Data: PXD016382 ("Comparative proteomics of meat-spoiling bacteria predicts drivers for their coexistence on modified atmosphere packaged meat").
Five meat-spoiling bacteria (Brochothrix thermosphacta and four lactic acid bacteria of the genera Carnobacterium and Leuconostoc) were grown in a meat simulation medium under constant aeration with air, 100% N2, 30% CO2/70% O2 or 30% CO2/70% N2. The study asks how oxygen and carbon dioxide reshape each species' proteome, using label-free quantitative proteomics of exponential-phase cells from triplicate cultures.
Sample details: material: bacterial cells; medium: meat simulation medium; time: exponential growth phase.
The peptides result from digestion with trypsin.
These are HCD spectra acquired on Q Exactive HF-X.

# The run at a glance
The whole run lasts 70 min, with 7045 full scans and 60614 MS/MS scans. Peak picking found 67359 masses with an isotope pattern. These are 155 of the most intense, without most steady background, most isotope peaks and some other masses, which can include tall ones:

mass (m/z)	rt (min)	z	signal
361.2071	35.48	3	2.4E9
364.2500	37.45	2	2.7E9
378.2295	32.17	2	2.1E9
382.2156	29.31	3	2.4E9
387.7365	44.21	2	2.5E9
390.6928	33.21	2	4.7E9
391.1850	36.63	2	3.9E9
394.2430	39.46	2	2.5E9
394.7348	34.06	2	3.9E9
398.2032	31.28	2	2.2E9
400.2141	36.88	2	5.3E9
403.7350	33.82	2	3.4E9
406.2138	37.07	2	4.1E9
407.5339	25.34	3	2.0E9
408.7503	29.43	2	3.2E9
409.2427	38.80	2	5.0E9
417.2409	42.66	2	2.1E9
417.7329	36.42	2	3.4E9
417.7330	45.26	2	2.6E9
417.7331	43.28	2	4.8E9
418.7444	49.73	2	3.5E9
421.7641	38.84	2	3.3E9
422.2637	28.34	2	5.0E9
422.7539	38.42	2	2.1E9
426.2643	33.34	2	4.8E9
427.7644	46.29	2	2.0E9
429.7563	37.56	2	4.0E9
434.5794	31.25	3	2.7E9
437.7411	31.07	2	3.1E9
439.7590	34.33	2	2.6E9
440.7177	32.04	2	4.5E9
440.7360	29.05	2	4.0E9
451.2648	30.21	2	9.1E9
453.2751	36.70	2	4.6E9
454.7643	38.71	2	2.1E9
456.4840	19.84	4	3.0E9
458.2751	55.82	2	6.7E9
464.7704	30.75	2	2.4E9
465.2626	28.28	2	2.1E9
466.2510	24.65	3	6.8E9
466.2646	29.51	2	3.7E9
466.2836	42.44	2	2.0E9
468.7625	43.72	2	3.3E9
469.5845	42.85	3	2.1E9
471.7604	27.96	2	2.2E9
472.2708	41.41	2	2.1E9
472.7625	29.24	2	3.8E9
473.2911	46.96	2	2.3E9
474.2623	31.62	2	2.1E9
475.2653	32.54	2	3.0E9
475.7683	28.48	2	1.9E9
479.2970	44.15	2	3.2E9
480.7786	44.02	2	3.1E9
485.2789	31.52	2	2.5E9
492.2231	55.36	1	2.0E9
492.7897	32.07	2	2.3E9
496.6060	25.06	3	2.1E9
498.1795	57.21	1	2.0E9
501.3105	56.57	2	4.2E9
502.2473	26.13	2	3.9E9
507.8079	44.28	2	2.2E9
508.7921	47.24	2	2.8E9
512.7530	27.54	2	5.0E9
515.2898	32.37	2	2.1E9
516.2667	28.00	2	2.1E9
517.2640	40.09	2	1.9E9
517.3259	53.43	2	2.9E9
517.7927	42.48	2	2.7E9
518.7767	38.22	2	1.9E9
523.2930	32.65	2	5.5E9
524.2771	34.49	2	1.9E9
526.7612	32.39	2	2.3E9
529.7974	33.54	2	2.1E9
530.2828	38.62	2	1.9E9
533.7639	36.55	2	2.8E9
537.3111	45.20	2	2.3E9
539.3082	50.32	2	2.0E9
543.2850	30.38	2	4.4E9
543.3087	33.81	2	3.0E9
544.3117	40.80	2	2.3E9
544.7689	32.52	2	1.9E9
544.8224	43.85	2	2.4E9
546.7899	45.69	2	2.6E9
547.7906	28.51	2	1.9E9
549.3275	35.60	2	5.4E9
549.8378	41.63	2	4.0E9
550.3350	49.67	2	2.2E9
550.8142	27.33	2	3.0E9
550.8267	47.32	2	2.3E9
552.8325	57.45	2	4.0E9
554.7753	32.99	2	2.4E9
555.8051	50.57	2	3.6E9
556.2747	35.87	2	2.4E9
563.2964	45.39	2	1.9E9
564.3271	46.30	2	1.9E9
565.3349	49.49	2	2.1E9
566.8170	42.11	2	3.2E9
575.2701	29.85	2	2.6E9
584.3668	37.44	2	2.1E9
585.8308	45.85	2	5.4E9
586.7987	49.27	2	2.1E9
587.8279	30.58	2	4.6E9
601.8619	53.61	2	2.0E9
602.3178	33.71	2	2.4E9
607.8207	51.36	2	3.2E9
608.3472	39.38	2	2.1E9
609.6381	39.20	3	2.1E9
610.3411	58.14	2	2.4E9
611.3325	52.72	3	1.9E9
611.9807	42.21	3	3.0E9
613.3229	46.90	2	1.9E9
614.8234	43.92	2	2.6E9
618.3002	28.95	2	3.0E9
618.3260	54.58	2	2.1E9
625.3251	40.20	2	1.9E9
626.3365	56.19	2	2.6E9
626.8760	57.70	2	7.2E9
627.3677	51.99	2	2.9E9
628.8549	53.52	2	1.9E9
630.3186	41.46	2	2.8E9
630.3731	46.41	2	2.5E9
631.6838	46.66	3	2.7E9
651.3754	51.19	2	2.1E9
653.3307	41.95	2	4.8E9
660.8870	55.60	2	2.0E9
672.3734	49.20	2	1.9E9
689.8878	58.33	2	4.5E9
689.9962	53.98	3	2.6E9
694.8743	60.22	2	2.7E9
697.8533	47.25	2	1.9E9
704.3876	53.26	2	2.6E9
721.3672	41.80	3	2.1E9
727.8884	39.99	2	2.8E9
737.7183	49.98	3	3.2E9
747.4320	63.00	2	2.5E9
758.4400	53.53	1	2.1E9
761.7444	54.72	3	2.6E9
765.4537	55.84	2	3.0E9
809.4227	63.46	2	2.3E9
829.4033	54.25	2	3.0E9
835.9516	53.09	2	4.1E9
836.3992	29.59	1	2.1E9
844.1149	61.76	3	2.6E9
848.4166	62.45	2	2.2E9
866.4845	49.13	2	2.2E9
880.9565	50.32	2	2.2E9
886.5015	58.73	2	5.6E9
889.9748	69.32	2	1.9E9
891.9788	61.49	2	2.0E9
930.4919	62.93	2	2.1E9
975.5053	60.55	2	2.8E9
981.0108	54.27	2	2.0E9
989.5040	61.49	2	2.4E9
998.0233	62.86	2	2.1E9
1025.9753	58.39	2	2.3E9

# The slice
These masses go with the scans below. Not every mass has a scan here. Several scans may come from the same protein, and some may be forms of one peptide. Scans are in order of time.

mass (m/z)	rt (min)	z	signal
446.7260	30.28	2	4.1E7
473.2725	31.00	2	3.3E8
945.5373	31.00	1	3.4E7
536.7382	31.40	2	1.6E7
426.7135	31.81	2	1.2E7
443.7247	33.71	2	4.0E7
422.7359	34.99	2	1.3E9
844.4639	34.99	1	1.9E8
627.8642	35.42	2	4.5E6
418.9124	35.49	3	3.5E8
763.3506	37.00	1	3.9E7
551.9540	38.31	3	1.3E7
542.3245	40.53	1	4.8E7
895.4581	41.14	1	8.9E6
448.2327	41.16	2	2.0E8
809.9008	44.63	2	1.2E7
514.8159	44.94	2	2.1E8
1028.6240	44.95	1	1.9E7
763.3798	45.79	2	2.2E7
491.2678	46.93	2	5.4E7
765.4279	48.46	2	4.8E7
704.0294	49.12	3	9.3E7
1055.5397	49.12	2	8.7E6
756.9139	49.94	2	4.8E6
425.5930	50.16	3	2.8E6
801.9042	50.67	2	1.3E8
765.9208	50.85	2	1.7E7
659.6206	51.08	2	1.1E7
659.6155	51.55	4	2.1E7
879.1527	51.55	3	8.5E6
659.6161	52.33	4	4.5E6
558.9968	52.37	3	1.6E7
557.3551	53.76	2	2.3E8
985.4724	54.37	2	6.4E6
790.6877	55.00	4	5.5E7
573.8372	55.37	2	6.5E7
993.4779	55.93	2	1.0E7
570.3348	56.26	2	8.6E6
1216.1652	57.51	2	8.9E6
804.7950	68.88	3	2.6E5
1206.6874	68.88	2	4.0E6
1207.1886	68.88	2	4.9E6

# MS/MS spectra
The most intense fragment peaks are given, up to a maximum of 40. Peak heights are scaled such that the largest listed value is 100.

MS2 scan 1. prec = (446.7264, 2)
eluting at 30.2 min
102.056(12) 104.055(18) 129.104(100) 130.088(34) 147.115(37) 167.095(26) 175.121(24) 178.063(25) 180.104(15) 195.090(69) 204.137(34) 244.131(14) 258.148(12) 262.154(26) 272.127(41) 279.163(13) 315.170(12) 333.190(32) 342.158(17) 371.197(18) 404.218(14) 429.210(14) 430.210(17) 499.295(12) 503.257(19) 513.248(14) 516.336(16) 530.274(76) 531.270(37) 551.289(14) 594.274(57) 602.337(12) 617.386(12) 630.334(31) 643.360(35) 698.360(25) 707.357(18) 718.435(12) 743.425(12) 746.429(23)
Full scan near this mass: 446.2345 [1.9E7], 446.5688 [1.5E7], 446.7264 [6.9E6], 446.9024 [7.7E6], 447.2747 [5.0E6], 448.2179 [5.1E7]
Putative IDs:
- GHFFAEGK 99%
What each peak is:
147.115 → y1
204.137 → y2
404.218 → y4
551.289 → y5
698.360 → y6
195.090 → b2
342.158 → b3
129.104 → y1-H2O
130.088 → y1-NH3
315.170 → y3-H2O
167.095 → a2
102.056 → imm(E)
Probable second peptide in the scan: MKDGVVIM[Oxidation]NASR, 3+, precursor 446.23. Ions: y1 175.121, y2 262.154, y3 333.190, b5 531.270, y5 594.274, b6 630.334, y6 707.357, b7 743.425

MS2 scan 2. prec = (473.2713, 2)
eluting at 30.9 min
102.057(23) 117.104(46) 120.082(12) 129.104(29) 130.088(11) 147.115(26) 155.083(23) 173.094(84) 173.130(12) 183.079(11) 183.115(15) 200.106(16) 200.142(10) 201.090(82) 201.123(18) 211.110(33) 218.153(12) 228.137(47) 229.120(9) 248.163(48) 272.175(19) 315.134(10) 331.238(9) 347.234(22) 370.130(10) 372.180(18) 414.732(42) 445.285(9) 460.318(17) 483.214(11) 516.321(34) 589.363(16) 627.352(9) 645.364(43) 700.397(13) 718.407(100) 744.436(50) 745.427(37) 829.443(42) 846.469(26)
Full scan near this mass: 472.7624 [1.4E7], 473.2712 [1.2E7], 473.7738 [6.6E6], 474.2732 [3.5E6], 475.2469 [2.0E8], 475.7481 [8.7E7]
Putative IDs:
- VQEELVTK 99%
What each peak is:
147.115 → y1
248.163 → y2
347.234 → y3
460.318 → y4
589.363 → y5
718.407 → y6
846.469 → y7
228.137 → b2
129.104 → y1-H2O
130.088 → y1-NH3
700.397 → y6-H2O
829.443 → y7-NH3
414.732 → y7-H2O++
211.110 → b2-NH3
200.142 → a2
372.180 → internal EEL
102.057 → imm(E)
Probable second peptide in the scan: AEVEANLAK, 2+, precursor 472.76. Ions: b2 201.090, y2 218.153, y3 331.238, y4 445.285, y5 516.321, y6 645.364, y7 744.436

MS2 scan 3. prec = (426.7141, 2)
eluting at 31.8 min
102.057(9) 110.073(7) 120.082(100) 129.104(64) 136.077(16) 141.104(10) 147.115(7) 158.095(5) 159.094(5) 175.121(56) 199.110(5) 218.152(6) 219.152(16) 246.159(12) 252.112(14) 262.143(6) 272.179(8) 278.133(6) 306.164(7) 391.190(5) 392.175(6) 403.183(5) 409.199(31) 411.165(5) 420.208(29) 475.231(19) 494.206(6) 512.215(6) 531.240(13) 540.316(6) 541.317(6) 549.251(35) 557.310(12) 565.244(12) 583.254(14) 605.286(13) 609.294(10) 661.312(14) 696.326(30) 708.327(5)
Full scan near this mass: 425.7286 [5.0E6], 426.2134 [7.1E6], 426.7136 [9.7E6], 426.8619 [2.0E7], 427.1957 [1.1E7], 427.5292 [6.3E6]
Putative IDs:
- FVVEDDK with an M+1 precursor 35%
What each peak is:
147.115 → y1
262.143 → y2
605.286 → y5
129.104 → y1-H2O
219.152 → a2
102.057 → imm(E)
120.082 → imm(F)

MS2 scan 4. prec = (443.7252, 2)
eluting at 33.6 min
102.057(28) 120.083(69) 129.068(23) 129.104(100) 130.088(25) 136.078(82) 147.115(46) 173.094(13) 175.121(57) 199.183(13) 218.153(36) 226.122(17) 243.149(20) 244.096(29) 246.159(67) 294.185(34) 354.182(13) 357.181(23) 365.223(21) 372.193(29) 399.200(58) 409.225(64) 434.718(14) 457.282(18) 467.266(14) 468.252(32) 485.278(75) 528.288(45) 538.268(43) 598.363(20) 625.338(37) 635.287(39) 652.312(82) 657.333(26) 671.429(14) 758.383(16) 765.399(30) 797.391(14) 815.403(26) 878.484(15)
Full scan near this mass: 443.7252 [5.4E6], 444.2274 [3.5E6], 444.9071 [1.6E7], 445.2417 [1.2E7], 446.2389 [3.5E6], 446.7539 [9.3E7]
Putative IDs:
- AGTEYAFK 99%
What each peak is:
147.115 → y1
294.185 → y2
365.223 → y3
528.288 → y4
657.333 → y5
758.383 → y6
815.403 → y7
129.068 → b2
129.104 → y1-H2O
130.088 → y1-NH3
797.391 → y7-H2O
399.200 → y7-H2O++
434.718 → prec-H2O++
102.057 → imm(E)
120.083 → imm(F)
136.078 → imm(Y)

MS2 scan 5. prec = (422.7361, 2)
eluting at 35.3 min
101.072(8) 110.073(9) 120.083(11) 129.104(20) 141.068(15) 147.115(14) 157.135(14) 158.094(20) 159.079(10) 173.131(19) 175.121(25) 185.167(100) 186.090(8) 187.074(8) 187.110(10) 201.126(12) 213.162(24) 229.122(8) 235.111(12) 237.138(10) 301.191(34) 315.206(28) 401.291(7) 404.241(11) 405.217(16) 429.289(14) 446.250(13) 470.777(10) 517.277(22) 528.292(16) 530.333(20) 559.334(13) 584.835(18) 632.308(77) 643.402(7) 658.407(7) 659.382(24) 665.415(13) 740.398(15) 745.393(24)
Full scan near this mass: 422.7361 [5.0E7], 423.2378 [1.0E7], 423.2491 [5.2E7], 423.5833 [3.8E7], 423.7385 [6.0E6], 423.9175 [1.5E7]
Putative IDs:
- ADVIMPAK 90%
What each peak is:
147.115 → y1
315.206 → y3
446.250 → y4
559.334 → y5
658.407 → y6
187.074 → b2
129.104 → y1-H2O
201.126 → y2-NH3
159.079 → a2

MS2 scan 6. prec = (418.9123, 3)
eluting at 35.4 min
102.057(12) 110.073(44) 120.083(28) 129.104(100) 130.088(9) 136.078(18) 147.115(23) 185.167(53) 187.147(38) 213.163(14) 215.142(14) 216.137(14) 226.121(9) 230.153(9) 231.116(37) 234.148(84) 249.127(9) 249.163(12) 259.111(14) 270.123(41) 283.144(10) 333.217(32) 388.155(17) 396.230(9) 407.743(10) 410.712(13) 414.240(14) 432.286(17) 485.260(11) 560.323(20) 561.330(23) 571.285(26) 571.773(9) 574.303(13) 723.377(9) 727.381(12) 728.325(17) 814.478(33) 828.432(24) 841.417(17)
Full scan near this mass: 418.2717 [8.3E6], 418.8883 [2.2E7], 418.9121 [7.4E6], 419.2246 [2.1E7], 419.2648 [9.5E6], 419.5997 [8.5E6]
Putative IDs:
- IVTLTGTDAHVK 90%
What each peak is:
147.115 → y1
727.381 → y7
828.432 → y8
213.163 → b2
130.088 → y1-NH3
185.167 → a2
110.073 → imm(H)

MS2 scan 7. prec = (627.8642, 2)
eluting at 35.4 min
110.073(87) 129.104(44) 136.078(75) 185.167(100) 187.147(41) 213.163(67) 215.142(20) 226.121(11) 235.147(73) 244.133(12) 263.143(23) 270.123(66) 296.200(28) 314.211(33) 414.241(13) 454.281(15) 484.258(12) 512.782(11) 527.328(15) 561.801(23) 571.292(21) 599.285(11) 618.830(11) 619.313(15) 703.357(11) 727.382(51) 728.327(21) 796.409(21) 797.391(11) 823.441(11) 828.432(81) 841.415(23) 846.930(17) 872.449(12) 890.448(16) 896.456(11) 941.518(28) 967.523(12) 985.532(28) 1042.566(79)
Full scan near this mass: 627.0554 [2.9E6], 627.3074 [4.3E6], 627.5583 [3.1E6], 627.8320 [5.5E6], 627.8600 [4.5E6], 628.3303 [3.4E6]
The same neutral mass as scan 6, at another charge and at about the same time. Recurring here: that scan's b2, y7 and y8.
Putative IDs:
- IVTLTGTDAHVK 90%
What each peak is:
454.281 → y4
727.382 → y7
828.432 → y8
941.518 → y9
1042.566 → y10
213.163 → b2
314.211 → b3
129.104 → y1-H2O
512.782 → y10-H2O++
296.200 → b3-H2O
185.167 → a2
187.147 → internal TL-CO
215.142 → internal TL
110.073 → imm(H)
Probable second peptide in the scan: LGDKLEDTIHN, 2+, precursor 627.83. Ions: y2 270.123, b4 414.241, y4 484.258, b5 527.328, y5 599.285, y6 728.327, y7 841.415, b8 872.449, b9 985.532

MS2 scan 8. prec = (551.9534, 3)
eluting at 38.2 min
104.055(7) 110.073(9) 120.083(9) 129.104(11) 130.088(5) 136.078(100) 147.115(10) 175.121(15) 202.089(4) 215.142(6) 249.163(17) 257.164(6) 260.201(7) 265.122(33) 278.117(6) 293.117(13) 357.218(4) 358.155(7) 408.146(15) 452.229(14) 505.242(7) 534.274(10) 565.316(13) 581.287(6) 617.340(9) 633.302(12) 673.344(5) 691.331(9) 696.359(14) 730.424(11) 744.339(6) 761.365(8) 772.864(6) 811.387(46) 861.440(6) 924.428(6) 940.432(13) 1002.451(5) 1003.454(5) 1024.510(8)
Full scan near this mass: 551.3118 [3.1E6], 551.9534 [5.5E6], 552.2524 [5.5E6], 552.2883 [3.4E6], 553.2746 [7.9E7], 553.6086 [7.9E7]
Putative IDs:
- KDLPYIYQQENSR 99%
What each peak is:
175.121 → y1
505.242 → y4
633.302 → y5
761.365 → y6
924.428 → y7
357.218 → b3
617.340 → b5
730.424 → b6
744.339 → y6-NH3
136.078 → imm(Y)

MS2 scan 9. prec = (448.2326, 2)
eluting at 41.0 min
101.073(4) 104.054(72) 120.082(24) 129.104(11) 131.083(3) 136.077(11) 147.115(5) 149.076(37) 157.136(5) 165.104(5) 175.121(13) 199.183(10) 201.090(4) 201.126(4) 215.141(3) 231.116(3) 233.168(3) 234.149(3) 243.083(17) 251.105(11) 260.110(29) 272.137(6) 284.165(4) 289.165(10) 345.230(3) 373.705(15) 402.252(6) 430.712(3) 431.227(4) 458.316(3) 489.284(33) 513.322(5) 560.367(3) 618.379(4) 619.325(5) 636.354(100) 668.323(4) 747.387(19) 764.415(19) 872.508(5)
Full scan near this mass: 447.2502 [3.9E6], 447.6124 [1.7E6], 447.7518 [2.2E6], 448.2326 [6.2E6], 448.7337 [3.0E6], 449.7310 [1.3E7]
Putative IDs:
- MQFSINR 99%
What each peak is:
175.121 → y1
289.165 → y2
402.252 → y3
489.284 → y4
636.354 → y5
764.415 → y6
260.110 → b2
272.137 → y2-NH3
619.325 → y5-NH3
747.387 → y6-NH3
373.705 → y6-H2O++
243.083 → b2-NH3
201.126 → internal SI
101.073 → imm(Q)
104.054 → imm(M)
120.082 → imm(F)

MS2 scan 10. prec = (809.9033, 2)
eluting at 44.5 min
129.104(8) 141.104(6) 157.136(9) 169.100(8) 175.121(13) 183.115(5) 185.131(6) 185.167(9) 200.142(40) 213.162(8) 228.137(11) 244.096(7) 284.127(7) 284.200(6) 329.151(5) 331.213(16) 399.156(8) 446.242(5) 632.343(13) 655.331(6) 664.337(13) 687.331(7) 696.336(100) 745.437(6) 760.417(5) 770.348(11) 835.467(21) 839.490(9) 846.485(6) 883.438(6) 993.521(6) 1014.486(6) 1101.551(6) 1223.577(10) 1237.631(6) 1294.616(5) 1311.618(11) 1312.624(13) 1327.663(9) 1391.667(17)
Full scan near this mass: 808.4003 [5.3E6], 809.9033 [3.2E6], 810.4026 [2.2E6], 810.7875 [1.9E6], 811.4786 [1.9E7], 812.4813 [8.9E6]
Putative IDs:
- NLPADDM[Oxidation]TLSVDGVR 99%
What each peak is:
175.121 → y1
331.213 → y3
446.242 → y4
632.343 → y6
745.437 → y7
846.485 → y8
993.521 → y9
1223.577 → y11
1294.616 → y12
1391.667 → y13
696.336 → y13++
228.137 → b2
1327.663 → y13-CH4SO
664.337 → y13-CH4SO++
687.331 → y13-H2O++
200.142 → a2
141.104 → internal PA-CO
169.100 → internal PA
284.127 → internal PAD
399.156 → internal PADD

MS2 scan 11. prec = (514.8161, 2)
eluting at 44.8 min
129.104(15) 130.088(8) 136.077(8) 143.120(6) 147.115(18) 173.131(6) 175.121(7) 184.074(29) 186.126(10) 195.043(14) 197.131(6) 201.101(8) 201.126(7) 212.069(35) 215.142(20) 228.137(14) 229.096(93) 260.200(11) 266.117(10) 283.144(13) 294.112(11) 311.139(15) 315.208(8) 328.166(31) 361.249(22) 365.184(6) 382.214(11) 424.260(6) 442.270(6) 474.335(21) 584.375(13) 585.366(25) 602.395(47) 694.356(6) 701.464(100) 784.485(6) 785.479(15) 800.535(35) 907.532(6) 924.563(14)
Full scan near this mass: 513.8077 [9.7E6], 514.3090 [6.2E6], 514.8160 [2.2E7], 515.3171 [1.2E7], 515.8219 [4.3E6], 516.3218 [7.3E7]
Putative IDs:
- NNVVQLTLK 99%
What each peak is:
147.115 → y1
260.200 → y2
361.249 → y3
474.335 → y4
602.395 → y5
701.464 → y6
800.535 → y7
229.096 → b2
328.166 → b3
129.104 → y1-H2O
130.088 → y1-NH3
585.366 → y5-NH3
212.069 → b2-NH3
311.139 → b3-NH3
201.101 → a2
197.131 → internal LT-H2O
215.142 → internal LT
228.137 → internal VQ
442.270 → internal VQLT

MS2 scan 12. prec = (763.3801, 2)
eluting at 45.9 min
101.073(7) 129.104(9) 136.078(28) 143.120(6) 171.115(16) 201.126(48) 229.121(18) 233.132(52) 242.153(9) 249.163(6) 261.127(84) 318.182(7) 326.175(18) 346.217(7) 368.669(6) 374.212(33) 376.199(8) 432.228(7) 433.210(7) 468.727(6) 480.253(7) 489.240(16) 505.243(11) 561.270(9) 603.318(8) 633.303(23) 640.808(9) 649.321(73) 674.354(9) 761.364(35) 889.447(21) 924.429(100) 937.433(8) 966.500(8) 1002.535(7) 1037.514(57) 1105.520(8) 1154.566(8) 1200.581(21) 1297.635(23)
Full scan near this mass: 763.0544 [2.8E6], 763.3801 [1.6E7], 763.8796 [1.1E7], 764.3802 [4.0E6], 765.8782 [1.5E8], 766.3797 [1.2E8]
Against scan 8, the neutral mass is about 128.09 Da lighter. The peaks in common include that scan's y4, y5, y6 and y7. Moved by the same mass: that scan's b3 to 229.121 (b2 here), b5 to 489.240 (b4 here).
Putative IDs:
- DLPYIYQQENSR 99%
What each peak is:
376.199 → y3
505.243 → y4
633.303 → y5
761.364 → y6
924.429 → y7
1037.514 → y8
1200.581 → y9
1297.635 → y10
649.321 → y10++
229.121 → b2
326.175 → b3
489.240 → b4
640.808 → y10-NH3++
201.126 → a2
233.132 → internal PY-CO
261.127 → internal PY
374.212 → internal LPY
101.073 → imm(Q)
136.078 → imm(Y)
Probable second peptide in the scan: VAAEGMTYVAVDGNK, 2+, precursor 762.88. Ions: b2 171.115, b3 242.153, y3 318.182, y4 433.210, y6 603.318, y9 966.500, y11 1154.566

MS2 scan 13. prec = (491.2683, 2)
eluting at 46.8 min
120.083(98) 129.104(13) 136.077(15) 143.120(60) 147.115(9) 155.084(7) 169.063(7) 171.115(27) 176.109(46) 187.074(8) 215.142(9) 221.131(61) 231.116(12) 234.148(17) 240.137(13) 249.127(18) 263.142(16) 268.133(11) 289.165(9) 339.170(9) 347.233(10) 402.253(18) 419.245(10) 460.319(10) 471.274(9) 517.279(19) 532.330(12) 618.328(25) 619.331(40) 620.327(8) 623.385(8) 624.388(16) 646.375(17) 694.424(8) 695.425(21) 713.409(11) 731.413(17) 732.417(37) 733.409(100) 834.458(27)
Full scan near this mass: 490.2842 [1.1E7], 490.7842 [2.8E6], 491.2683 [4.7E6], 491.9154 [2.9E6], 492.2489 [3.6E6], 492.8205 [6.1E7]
Putative IDs:
- FTSNLRPF 99%
What each peak is:
263.142 → y2
419.245 → y3
532.330 → y4
646.375 → y5
733.409 → y6
834.458 → y7
249.127 → b2
231.116 → b2-H2O
221.131 → a2
471.274 → internal SNLR
120.083 → imm(F)

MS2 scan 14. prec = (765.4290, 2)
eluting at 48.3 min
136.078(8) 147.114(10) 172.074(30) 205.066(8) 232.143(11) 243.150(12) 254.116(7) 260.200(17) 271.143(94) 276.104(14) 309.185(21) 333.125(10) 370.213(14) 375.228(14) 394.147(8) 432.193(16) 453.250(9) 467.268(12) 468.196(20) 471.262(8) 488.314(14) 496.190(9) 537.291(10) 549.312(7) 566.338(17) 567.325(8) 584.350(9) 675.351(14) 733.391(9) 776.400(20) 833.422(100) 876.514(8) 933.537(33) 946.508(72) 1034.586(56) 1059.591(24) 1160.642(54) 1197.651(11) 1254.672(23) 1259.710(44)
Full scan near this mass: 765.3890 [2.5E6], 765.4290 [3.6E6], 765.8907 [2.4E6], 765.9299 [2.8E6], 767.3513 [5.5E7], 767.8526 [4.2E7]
Putative IDs:
- NGVVTLIGTSQEVGR 99%
What each peak is:
232.143 → y2
675.351 → y6
776.400 → y7
833.422 → y8
946.508 → y9
1059.591 → y10
1160.642 → y11
1259.710 → y12
172.074 → b2
271.143 → b3
370.213 → b4
471.262 → b5
584.350 → b6
254.116 → b3-NH3
453.250 → b5-H2O
566.338 → b6-H2O
567.325 → b6-NH3
243.150 → a3
Probable second peptide in the scan: AGM[Oxidation]GYTGSSTILDLK, 2+, precursor 765.39. Ions: y1 147.114, y2 260.200, b3 276.104, b4 333.125, y3 375.228, y4 488.314, b5 496.190, y8 876.514, y9 933.537, y10 1034.586, y11 1197.651, y12 1254.672

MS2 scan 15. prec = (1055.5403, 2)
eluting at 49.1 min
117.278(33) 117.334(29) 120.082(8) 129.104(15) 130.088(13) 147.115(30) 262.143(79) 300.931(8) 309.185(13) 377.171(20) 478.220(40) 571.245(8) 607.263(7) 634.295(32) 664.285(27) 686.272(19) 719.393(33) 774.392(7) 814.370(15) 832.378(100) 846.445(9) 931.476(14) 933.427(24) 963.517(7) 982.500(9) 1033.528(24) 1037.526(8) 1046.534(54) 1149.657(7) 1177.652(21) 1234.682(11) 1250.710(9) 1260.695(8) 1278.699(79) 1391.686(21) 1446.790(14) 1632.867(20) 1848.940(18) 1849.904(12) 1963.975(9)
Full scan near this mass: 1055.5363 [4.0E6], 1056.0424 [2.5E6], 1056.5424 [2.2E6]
Putative IDs:
- FTSNLRPFTLTPAGETDDK 99%
What each peak is:
147.115 → y1
262.143 → y2
377.171 → y3
478.220 → y4
607.263 → y5
664.285 → y6
832.378 → y8
933.427 → y9
1391.686 → y13
774.392 → y14++
931.476 → y17++
719.393 → b6
963.517 → b8
1177.652 → b10
1278.699 → b11
1446.790 → b13
1632.867 → b15
1848.940 → b17
1963.975 → b18
129.104 → y1-H2O
130.088 → y1-NH3
814.370 → y8-H2O
1260.695 → b11-H2O
1149.657 → a10
1250.710 → a11
1046.534 → prec-H2O++
571.245 → internal PAGETD
120.082 → imm(F)

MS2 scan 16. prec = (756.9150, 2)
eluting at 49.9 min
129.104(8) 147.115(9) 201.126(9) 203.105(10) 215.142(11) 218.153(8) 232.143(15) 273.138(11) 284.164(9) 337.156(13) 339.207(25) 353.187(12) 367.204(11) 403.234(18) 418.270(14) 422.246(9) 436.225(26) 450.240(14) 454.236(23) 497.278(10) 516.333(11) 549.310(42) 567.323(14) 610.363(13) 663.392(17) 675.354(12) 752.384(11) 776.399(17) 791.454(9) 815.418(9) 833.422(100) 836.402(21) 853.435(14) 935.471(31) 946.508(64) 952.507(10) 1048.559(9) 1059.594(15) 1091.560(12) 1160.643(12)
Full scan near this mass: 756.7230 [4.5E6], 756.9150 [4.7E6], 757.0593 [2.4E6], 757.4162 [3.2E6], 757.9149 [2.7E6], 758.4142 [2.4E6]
Relative to scan 14, the neutral mass is about 17.03 Da lighter. Recurring here: scan 14's y2, y6, y7, y8, y9, y10 and y11. Moved by the same mass: that scan's b4 to 353.187, b5 to 454.236, b6 to 567.323.
Putative IDs:
- N[Ammonia-loss]GVVTLIGTSQEVGR 70%
What each peak is:
232.143 → y2
675.354 → y6
776.399 → y7
833.422 → y8
946.508 → y9
1059.594 → y10
1160.643 → y11
353.187 → b4
454.236 → b5
567.323 → b6
815.418 → y8-H2O
436.225 → b5-H2O
549.310 → b6-H2O
201.126 → internal VT
215.142 → internal TL

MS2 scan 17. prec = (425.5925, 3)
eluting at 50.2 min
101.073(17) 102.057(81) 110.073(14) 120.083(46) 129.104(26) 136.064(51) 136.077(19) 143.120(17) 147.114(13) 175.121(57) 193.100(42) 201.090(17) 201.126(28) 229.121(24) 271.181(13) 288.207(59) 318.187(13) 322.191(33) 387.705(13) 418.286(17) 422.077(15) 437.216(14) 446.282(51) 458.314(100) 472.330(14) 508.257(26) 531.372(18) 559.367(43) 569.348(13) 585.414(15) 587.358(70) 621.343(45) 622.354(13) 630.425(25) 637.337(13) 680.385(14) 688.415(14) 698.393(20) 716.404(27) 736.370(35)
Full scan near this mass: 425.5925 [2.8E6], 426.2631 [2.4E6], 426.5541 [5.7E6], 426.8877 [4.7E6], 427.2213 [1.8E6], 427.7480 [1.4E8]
Putative IDs:
- KIGFIEEGILR 99%
What each peak is:
175.121 → y1
288.207 → y2
458.314 → y4
587.358 → y5
716.404 → y6
446.282 → b4
559.367 → b5
688.415 → b6
271.181 → y2-NH3
569.348 → y5-H2O
698.393 → y6-H2O
418.286 → a4
531.372 → a5
318.187 → internal IGF
102.057 → imm(E)
120.083 → imm(F)

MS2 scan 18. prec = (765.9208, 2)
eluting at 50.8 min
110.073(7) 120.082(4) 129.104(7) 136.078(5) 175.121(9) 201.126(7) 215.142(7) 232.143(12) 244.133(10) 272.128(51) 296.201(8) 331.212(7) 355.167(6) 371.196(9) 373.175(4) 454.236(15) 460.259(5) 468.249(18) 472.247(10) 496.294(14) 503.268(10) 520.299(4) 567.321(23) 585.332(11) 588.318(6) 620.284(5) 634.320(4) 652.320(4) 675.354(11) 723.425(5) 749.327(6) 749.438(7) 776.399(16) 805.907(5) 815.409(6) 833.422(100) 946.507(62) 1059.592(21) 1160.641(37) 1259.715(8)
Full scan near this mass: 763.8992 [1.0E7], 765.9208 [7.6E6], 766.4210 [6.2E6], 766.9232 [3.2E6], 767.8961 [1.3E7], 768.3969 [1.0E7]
Compared with scan 14, the neutral mass is about 0.98 Da heavier. Shared peaks include scan 14's y2, y6, y7, y8, y9, y10, y11 and y12. Moved by the same mass: scan 14's b3 to 272.128, b4 to 371.196, b5 to 472.247, b6 to 585.332.
Putative IDs:
- N[Deamidated]GVVTLIGTSQEVGR 98%
What each peak is:
175.121 → y1
232.143 → y2
331.212 → y3
460.259 → y4
588.318 → y5
675.354 → y6
776.399 → y7
833.422 → y8
946.507 → y9
1059.592 → y10
1160.641 → y11
1259.715 → y12
272.128 → b3
371.196 → b4
472.247 → b5
585.332 → b6
815.409 → y8-H2O
454.236 → b5-H2O
567.321 → b6-H2O
244.133 → a3
201.126 → internal VT
215.142 → internal TL

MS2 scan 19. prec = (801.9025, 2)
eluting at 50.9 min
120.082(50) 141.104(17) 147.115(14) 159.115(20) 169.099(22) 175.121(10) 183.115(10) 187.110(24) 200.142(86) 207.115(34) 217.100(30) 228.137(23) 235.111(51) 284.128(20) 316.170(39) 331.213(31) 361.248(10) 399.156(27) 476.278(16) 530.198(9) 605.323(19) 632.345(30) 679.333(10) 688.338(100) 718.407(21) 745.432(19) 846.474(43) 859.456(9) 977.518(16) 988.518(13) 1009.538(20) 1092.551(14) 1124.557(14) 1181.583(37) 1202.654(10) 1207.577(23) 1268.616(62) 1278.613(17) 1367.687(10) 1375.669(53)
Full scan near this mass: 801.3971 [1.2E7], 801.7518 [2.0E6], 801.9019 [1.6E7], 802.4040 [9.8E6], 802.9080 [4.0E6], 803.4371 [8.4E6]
Compared with scan 10, this peptide measures about 16.00 Da lighter. Recurring here: scan 10's b2, y1, y3, y6, y7 and y8. Shifted by that mass, divided by the ion's charge: that scan's y9 to 977.518, y11 to 1207.577, y12 to 1278.613, y13 to 1375.669, y13++ to 688.338.
Putative IDs:
- NLPADDMTLSVDGVR 99%
What each peak is:
175.121 → y1
331.213 → y3
632.345 → y6
745.432 → y7
846.474 → y8
977.518 → y9
1092.551 → y10
1207.577 → y11
1278.613 → y12
1375.669 → y13
688.338 → y13++
228.137 → b2
679.333 → y13-H2O++
200.142 → a2
141.104 → internal PA-CO
159.115 → internal SV-CO
169.099 → internal PA
187.110 → internal SV
284.128 → internal PAD
399.156 → internal PADD
530.198 → internal PADDM

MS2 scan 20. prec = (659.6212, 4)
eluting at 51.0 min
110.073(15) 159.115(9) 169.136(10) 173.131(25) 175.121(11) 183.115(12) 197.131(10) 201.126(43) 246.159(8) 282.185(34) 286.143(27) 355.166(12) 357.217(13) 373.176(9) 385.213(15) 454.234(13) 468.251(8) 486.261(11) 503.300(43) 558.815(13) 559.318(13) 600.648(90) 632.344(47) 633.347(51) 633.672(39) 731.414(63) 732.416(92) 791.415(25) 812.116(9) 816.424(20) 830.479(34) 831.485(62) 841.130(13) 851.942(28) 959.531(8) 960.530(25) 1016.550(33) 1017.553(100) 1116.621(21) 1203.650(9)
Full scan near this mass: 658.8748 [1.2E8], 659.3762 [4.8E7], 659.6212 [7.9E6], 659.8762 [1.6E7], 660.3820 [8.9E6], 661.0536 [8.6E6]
Putative IDs: no reliable match

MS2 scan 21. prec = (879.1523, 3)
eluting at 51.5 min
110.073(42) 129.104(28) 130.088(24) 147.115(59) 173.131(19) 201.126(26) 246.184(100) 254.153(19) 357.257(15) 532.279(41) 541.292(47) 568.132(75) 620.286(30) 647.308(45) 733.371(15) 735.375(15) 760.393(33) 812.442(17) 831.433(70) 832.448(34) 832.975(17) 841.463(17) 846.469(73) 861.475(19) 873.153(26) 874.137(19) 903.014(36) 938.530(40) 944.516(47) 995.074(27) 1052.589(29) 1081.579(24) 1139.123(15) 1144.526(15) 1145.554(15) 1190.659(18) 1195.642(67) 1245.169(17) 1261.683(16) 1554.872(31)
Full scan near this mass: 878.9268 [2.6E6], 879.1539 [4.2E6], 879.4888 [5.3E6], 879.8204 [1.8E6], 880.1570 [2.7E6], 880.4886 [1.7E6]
Putative IDs:
- ISASTQESRPILTGIHLALN[Deamidated]GNDVK 90%
What each peak is:
147.115 → y1
246.184 → y2
532.279 → y5
647.308 → y6
760.393 → y7
831.433 → y8
944.516 → y9
1081.579 → y10
541.292 → y10++
1139.123 → y21++
812.442 → y23+++
1261.683 → y24++
201.126 → b2
1554.872 → b15
846.469 → b16++
903.014 → b17++
938.530 → b18++
995.074 → b19++
1052.589 → b20++
1195.642 → b23++
1245.169 → b24++
129.104 → y1-H2O
130.088 → y1-NH3
254.153 → b3-H2O
173.131 → a2
873.153 → prec-H2O+++
110.073 → imm(H)

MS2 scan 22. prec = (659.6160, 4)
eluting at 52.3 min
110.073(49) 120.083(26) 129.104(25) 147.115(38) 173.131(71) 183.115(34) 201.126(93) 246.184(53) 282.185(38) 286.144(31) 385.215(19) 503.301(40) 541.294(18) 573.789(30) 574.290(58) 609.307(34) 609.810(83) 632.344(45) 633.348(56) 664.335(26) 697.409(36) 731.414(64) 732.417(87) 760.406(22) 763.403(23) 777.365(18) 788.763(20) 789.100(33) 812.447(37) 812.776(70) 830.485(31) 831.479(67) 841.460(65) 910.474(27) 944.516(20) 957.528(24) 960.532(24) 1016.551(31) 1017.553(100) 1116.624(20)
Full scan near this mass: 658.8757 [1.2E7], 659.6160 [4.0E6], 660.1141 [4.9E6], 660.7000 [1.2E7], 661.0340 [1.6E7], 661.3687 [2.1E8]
Same neutral mass as scan 21, at another charge. The peaks in common include that scan's b2, y1, y2, y9, y10++ and y23+++.
Putative IDs:
- ISASTQESRPILTGIHLALN[Deamidated]GNDVK 65%
- ISASTQESRPILTGIHLALNGN[Deamidated]DVK 15%
The site of the modification is ambiguous.
What each peak is, assuming the first:
147.115 → y1
246.184 → y2
944.516 → y9
541.294 → y10++
788.763 → y22+++
812.447 → y23+++
841.460 → y24+++
201.126 → b2
129.104 → y1-H2O
183.115 → b2-H2O
633.348 → b12-H2O++
173.131 → a2
286.144 → internal LN[Deamidated]G
110.073 → imm(H)
789.100 → y22+++ iso1
812.776 → y23+++ iso1

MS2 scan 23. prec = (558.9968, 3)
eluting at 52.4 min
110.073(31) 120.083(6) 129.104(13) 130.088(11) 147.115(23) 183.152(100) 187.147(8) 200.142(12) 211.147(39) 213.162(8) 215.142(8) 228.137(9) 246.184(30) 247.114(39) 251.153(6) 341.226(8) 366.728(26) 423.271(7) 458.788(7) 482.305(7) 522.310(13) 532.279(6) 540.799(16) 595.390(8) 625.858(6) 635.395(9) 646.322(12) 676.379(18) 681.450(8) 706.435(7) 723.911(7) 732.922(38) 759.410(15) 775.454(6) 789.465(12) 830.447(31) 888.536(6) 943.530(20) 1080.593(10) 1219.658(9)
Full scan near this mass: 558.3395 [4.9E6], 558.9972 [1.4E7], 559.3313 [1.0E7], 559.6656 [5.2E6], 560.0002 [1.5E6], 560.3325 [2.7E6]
Compared with scan 21, this peptide measures about 960.47 Da lighter. Recurring here: scan 21's y1, y2 and y5.
Putative IDs:
- PILTGIHLALNGNDVK 99%
What each peak is:
147.115 → y1
246.184 → y2
532.279 → y5
646.322 → y6
759.410 → y7
830.447 → y8
943.530 → y9
1080.593 → y10
540.799 → y10++
625.858 → y12++
676.379 → y13++
732.922 → y14++
789.465 → y15++
211.147 → b2
482.305 → b5
595.390 → b6
366.728 → b7++
423.271 → b8++
458.788 → b9++
129.104 → y1-H2O
130.088 → y1-NH3
723.911 → y14-H2O++
183.152 → a2
187.147 → internal LT-CO
200.142 → internal LN-CO
215.142 → internal LT
228.137 → internal LN
251.153 → internal IH
110.073 → imm(H)

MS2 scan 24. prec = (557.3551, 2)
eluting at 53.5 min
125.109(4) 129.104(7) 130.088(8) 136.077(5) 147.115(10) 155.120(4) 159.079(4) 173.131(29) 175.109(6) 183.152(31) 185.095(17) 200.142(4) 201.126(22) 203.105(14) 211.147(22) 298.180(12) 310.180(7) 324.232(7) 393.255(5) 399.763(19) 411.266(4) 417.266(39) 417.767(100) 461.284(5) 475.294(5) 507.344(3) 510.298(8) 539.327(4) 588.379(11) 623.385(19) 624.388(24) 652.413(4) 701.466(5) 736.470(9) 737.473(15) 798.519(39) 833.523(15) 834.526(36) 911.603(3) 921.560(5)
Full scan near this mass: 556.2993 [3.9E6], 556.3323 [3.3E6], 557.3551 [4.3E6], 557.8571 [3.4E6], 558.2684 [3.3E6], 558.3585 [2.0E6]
Putative IDs:
- TTIPILTNIK 99%
What each peak is:
147.115 → y1
475.294 → y4
588.379 → y5
701.466 → y6
798.519 → y7
399.763 → y7++
911.603 → y8
203.105 → b2
129.104 → y1-H2O
130.088 → y1-NH3
185.095 → b2-H2O
298.180 → b3-H2O
175.109 → a2
324.232 → internal IPI
539.327 → internal PILTN
652.413 → internal PILTNI

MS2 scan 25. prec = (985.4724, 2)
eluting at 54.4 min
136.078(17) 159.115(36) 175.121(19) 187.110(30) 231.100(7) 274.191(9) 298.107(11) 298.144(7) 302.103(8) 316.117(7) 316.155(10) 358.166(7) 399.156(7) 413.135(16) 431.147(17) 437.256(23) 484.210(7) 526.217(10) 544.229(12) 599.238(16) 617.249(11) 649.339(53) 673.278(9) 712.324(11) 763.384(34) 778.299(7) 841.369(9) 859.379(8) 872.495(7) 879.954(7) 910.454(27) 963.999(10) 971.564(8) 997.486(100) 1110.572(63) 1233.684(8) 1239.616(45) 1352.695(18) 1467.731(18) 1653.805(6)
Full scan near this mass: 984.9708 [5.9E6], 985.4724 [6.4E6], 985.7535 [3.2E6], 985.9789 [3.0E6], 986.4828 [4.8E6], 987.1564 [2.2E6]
Putative IDs:
- SVEGEDLEISFNPDYVR with an M+1 precursor 99%
What each peak is:
175.121 → y1
274.191 → y2
437.256 → y3
649.339 → y5
763.384 → y6
910.454 → y7
997.486 → y8
1110.572 → y9
1239.616 → y10
1352.695 → y11
1467.731 → y12
1653.805 → y14
187.110 → b2
316.155 → b3
617.249 → b6
859.379 → b8
298.144 → b3-H2O
484.210 → b5-H2O
599.238 → b6-H2O
712.324 → b7-H2O
841.369 → b8-H2O
159.115 → a2
298.107 → internal EGE-H2O
302.103 → internal GED
316.117 → internal EGE
358.166 → internal EDL
431.147 → internal EGED
136.078 → imm(Y)

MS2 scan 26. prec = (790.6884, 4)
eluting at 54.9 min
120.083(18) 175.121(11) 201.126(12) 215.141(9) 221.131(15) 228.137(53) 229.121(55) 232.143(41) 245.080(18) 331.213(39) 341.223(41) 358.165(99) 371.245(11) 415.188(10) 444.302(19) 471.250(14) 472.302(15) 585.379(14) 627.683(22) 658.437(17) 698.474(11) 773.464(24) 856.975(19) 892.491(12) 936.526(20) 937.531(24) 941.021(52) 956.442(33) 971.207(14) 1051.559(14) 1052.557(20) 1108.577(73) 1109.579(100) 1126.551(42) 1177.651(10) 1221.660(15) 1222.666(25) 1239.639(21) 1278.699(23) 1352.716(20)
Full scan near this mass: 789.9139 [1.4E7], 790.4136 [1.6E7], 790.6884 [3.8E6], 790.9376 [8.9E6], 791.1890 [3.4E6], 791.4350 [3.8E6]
Putative IDs:
- FTSNLRPFTLTPAGETDDKQLQLITPVR with an M+1 precursor 90%
What each peak is:
175.121 → y1
371.245 → y3
585.379 → y5
856.975 → y15++
892.491 → y16++
941.021 → y17++
627.683 → y17+++
1177.651 → b10
1278.699 → b11
228.137 → y4-NH3++
341.223 → y6-NH3++
221.131 → a2
120.083 → imm(F)

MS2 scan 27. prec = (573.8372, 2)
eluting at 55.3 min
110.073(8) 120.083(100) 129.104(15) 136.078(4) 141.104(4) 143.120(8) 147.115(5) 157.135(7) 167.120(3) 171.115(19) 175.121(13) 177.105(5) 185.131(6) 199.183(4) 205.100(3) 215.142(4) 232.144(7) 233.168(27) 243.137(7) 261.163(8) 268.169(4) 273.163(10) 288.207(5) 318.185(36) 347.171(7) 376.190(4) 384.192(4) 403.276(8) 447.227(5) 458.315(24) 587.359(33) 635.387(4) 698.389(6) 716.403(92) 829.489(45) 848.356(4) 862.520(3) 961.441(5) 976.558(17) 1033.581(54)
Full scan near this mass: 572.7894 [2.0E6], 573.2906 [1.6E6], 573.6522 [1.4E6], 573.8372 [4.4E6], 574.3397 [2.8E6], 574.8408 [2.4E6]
Relative to scan 17, this peptide measures about 128.10 Da lighter. Shared peaks include scan 17's y1, y2, y4, y5 and y6. Shifted by that mass: that scan's b4 to 318.185 (b3 here).
Putative IDs:
- IGFIEEGILR 99%
What each peak is:
175.121 → y1
288.207 → y2
458.315 → y4
587.359 → y5
716.403 → y6
829.489 → y7
976.558 → y8
1033.581 → y9
171.115 → b2
318.185 → b3
698.389 → y6-H2O
143.120 → a2
177.105 → internal GF-CO
205.100 → internal GF
215.142 → internal IE-CO
233.168 → internal FI-CO
243.137 → internal IE
261.163 → internal FI
447.227 → internal GFIE
120.083 → imm(F)

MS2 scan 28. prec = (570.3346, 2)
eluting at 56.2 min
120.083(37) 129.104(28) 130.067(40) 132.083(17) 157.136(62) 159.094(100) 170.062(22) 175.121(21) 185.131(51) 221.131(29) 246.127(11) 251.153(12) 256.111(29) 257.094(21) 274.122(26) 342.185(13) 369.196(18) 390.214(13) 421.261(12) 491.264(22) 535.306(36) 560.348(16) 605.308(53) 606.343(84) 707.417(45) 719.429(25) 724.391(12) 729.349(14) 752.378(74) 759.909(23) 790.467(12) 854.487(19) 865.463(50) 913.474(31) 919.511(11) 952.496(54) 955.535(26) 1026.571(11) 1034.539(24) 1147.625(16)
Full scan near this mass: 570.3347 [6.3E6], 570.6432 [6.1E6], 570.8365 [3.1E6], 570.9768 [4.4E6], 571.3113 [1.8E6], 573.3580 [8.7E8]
Putative IDs:
- LATFFSNIVK 99%
What each peak is:
560.348 → y5
707.417 → y6
854.487 → y7
955.535 → y8
1026.571 → y9
185.131 → b2
129.104 → y1-H2O
157.136 → a2
120.083 → imm(F)

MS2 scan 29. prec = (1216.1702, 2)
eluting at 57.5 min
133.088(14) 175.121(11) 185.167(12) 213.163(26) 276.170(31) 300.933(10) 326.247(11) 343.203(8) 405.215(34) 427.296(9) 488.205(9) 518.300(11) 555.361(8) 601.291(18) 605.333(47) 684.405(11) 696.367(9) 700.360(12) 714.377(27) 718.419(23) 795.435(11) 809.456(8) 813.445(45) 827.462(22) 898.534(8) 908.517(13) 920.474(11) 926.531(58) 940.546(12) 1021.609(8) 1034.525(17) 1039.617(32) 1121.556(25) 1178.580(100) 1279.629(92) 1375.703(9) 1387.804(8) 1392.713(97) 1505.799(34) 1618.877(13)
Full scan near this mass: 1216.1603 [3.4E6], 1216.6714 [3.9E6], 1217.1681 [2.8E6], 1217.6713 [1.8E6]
Putative IDs:
- IVLTQEELILTGSNSDISIETR 99%
What each peak is:
175.121 → y1
276.170 → y2
405.215 → y3
518.300 → y4
605.333 → y5
718.419 → y6
920.474 → y8
1034.525 → y9
1121.556 → y10
1178.580 → y11
1279.629 → y12
1392.713 → y13
1505.799 → y14
1618.877 → y15
213.163 → b2
326.247 → b3
427.296 → b4
555.361 → b5
684.405 → b6
813.445 → b7
926.531 → b8
1039.617 → b9
795.435 → b7-H2O
908.517 → b8-H2O
1021.609 → b9-H2O
185.167 → a2
898.534 → a8
343.203 → internal LTQ
488.205 → internal TQEE

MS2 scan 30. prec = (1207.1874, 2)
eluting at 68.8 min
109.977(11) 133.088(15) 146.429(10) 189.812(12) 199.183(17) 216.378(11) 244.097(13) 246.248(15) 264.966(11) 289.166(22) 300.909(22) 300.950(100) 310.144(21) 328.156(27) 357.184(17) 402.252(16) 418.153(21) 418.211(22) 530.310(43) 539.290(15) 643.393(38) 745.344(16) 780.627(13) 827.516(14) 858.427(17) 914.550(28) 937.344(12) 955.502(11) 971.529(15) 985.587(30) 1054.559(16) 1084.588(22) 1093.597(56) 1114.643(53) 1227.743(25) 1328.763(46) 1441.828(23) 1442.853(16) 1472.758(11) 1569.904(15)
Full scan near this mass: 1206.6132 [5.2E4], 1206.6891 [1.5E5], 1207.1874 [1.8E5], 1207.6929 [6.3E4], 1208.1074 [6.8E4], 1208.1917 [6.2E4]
Putative IDs:
- LIPTESTTQLTIEASALLGAINR with an M+1 precursor 99%
What each peak is:
289.166 → y2
402.252 → y3
530.310 → y5
643.393 → y6
827.516 → y8
914.550 → y9
985.587 → y10
1114.643 → y11
1328.763 → y13
1441.828 → y14
1569.904 → y15
1093.597 → y21++
1084.588 → b10
199.183 → a2
310.144 → internal PTE-H2O
328.156 → internal PTE

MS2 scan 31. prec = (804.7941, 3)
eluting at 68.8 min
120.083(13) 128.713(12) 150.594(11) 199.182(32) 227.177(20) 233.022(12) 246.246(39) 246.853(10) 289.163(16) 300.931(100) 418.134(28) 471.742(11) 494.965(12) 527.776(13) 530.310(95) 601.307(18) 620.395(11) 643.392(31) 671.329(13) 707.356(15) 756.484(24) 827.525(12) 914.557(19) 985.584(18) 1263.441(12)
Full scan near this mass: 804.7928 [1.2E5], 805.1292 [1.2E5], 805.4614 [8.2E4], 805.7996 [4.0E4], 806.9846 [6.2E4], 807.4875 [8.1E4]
Putative IDs:
- LIPTESTTQLTIEASALLGAINR 90%
What each peak is:
289.163 → y2
530.310 → y5
643.392 → y6
756.484 → y7
827.525 → y8
914.557 → y9
985.584 → y10
227.177 → b2
199.182 → a2

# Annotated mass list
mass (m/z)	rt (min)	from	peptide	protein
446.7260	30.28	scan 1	GHFFAEGK	Spermidine N1-acetyltransferase (A0ABP2B6P4)
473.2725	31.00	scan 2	VQEELVTK	dnaN
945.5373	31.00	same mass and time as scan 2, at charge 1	VQEELVTK	dnaN
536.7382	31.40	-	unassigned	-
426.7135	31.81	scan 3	FVVEDDK with an M+1 precursor (only a guess)	Spermidine N1-acetyltransferase (A0ABP2B6P4), if the peptide is right
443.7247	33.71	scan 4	AGTEYAFK	Spermidine N1-acetyltransferase (A0ABP2B6P4)
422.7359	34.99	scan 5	ADVIMPAK	dnaN
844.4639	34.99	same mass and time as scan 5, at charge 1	ADVIMPAK	dnaN
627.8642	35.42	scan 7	IVTLTGTDAHVK	dnaN
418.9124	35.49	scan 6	IVTLTGTDAHVK	dnaN
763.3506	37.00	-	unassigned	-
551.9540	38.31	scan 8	KDLPYIYQQENSR	Spermidine N1-acetyltransferase (A0ABP2B6P4)
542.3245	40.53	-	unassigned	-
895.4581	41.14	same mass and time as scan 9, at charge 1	MQFSINR	dnaN
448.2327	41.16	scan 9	MQFSINR	dnaN
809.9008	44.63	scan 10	NLPADDM[Oxidation]TLSVDGVR	dnaN
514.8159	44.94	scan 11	NNVVQLTLK	dnaN
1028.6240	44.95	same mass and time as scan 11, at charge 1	NNVVQLTLK	dnaN
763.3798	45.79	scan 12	DLPYIYQQENSR	Spermidine N1-acetyltransferase (A0ABP2B6P4)
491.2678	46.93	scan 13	FTSNLRPF	dnaN
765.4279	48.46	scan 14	NGVVTLIGTSQEVGR	dnaN
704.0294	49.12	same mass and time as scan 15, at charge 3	FTSNLRPFTLTPAGETDDK	dnaN
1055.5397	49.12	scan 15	FTSNLRPFTLTPAGETDDK	dnaN
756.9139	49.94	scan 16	N[Ammonia-loss]GVVTLIGTSQEVGR (uncertain)	dnaN, if the peptide is right
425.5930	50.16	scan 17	KIGFIEEGILR	Spermidine N1-acetyltransferase (A0ABP2B6P4)
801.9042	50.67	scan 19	NLPADDMTLSVDGVR	dnaN
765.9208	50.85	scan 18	N[Deamidated]GVVTLIGTSQEVGR	dnaN
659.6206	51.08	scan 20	unassigned	-
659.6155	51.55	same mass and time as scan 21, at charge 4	ISASTQESRPILTGIHLALN[Deamidated]GNDVK	dnaN
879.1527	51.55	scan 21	ISASTQESRPILTGIHLALN[Deamidated]GNDVK	dnaN
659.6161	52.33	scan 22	ISASTQESRPILTGIHLALN[Deamidated]GNDVK (site uncertain)	dnaN
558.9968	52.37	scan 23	PILTGIHLALNGNDVK	dnaN
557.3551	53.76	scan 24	TTIPILTNIK	dnaN
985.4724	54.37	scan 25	SVEGEDLEISFNPDYVR with an M+1 precursor	dnaN
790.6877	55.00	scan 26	FTSNLRPFTLTPAGETDDKQLQLITPVR with an M+1 precursor	dnaN
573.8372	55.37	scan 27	IGFIEEGILR	Spermidine N1-acetyltransferase (A0ABP2B6P4)
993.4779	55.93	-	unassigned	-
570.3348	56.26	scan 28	LATFFSNIVK	dnaN
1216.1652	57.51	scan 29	IVLTQEELILTGSNSDISIETR	dnaN
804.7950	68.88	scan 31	LIPTESTTQLTIEASALLGAINR	dnaN
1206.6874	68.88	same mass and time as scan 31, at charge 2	LIPTESTTQLTIEASALLGAINR	dnaN
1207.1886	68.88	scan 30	LIPTESTTQLTIEASALLGAINR with an M+1 precursor	dnaN

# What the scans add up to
- Scans 1, 4, 8, 12, 17 and 27: 6 peptides of Spermidine N1-acetyltransferase (C122C_1330, A0ABP2B6P4). These scans cover residues 9-21, 100-107 and 131-149 of its 165 residues. Scan 3 may belong here too.
- Scans 2, 5, 6, 7, 9, 10, 11, 13, 14, 15, 18, 19, 21, 22, 23, 24, 25, 26, 28, 29, 30 and 31: 17 peptides of Beta sliding clamp (dnaN, A0A9Q3SV19). These scans cover residues 1-7, 25-56, 77-101, 149-173, 186-205, 253-275, 285-333 and 348-375 of its 377 residues. Scan 16 may belong here too.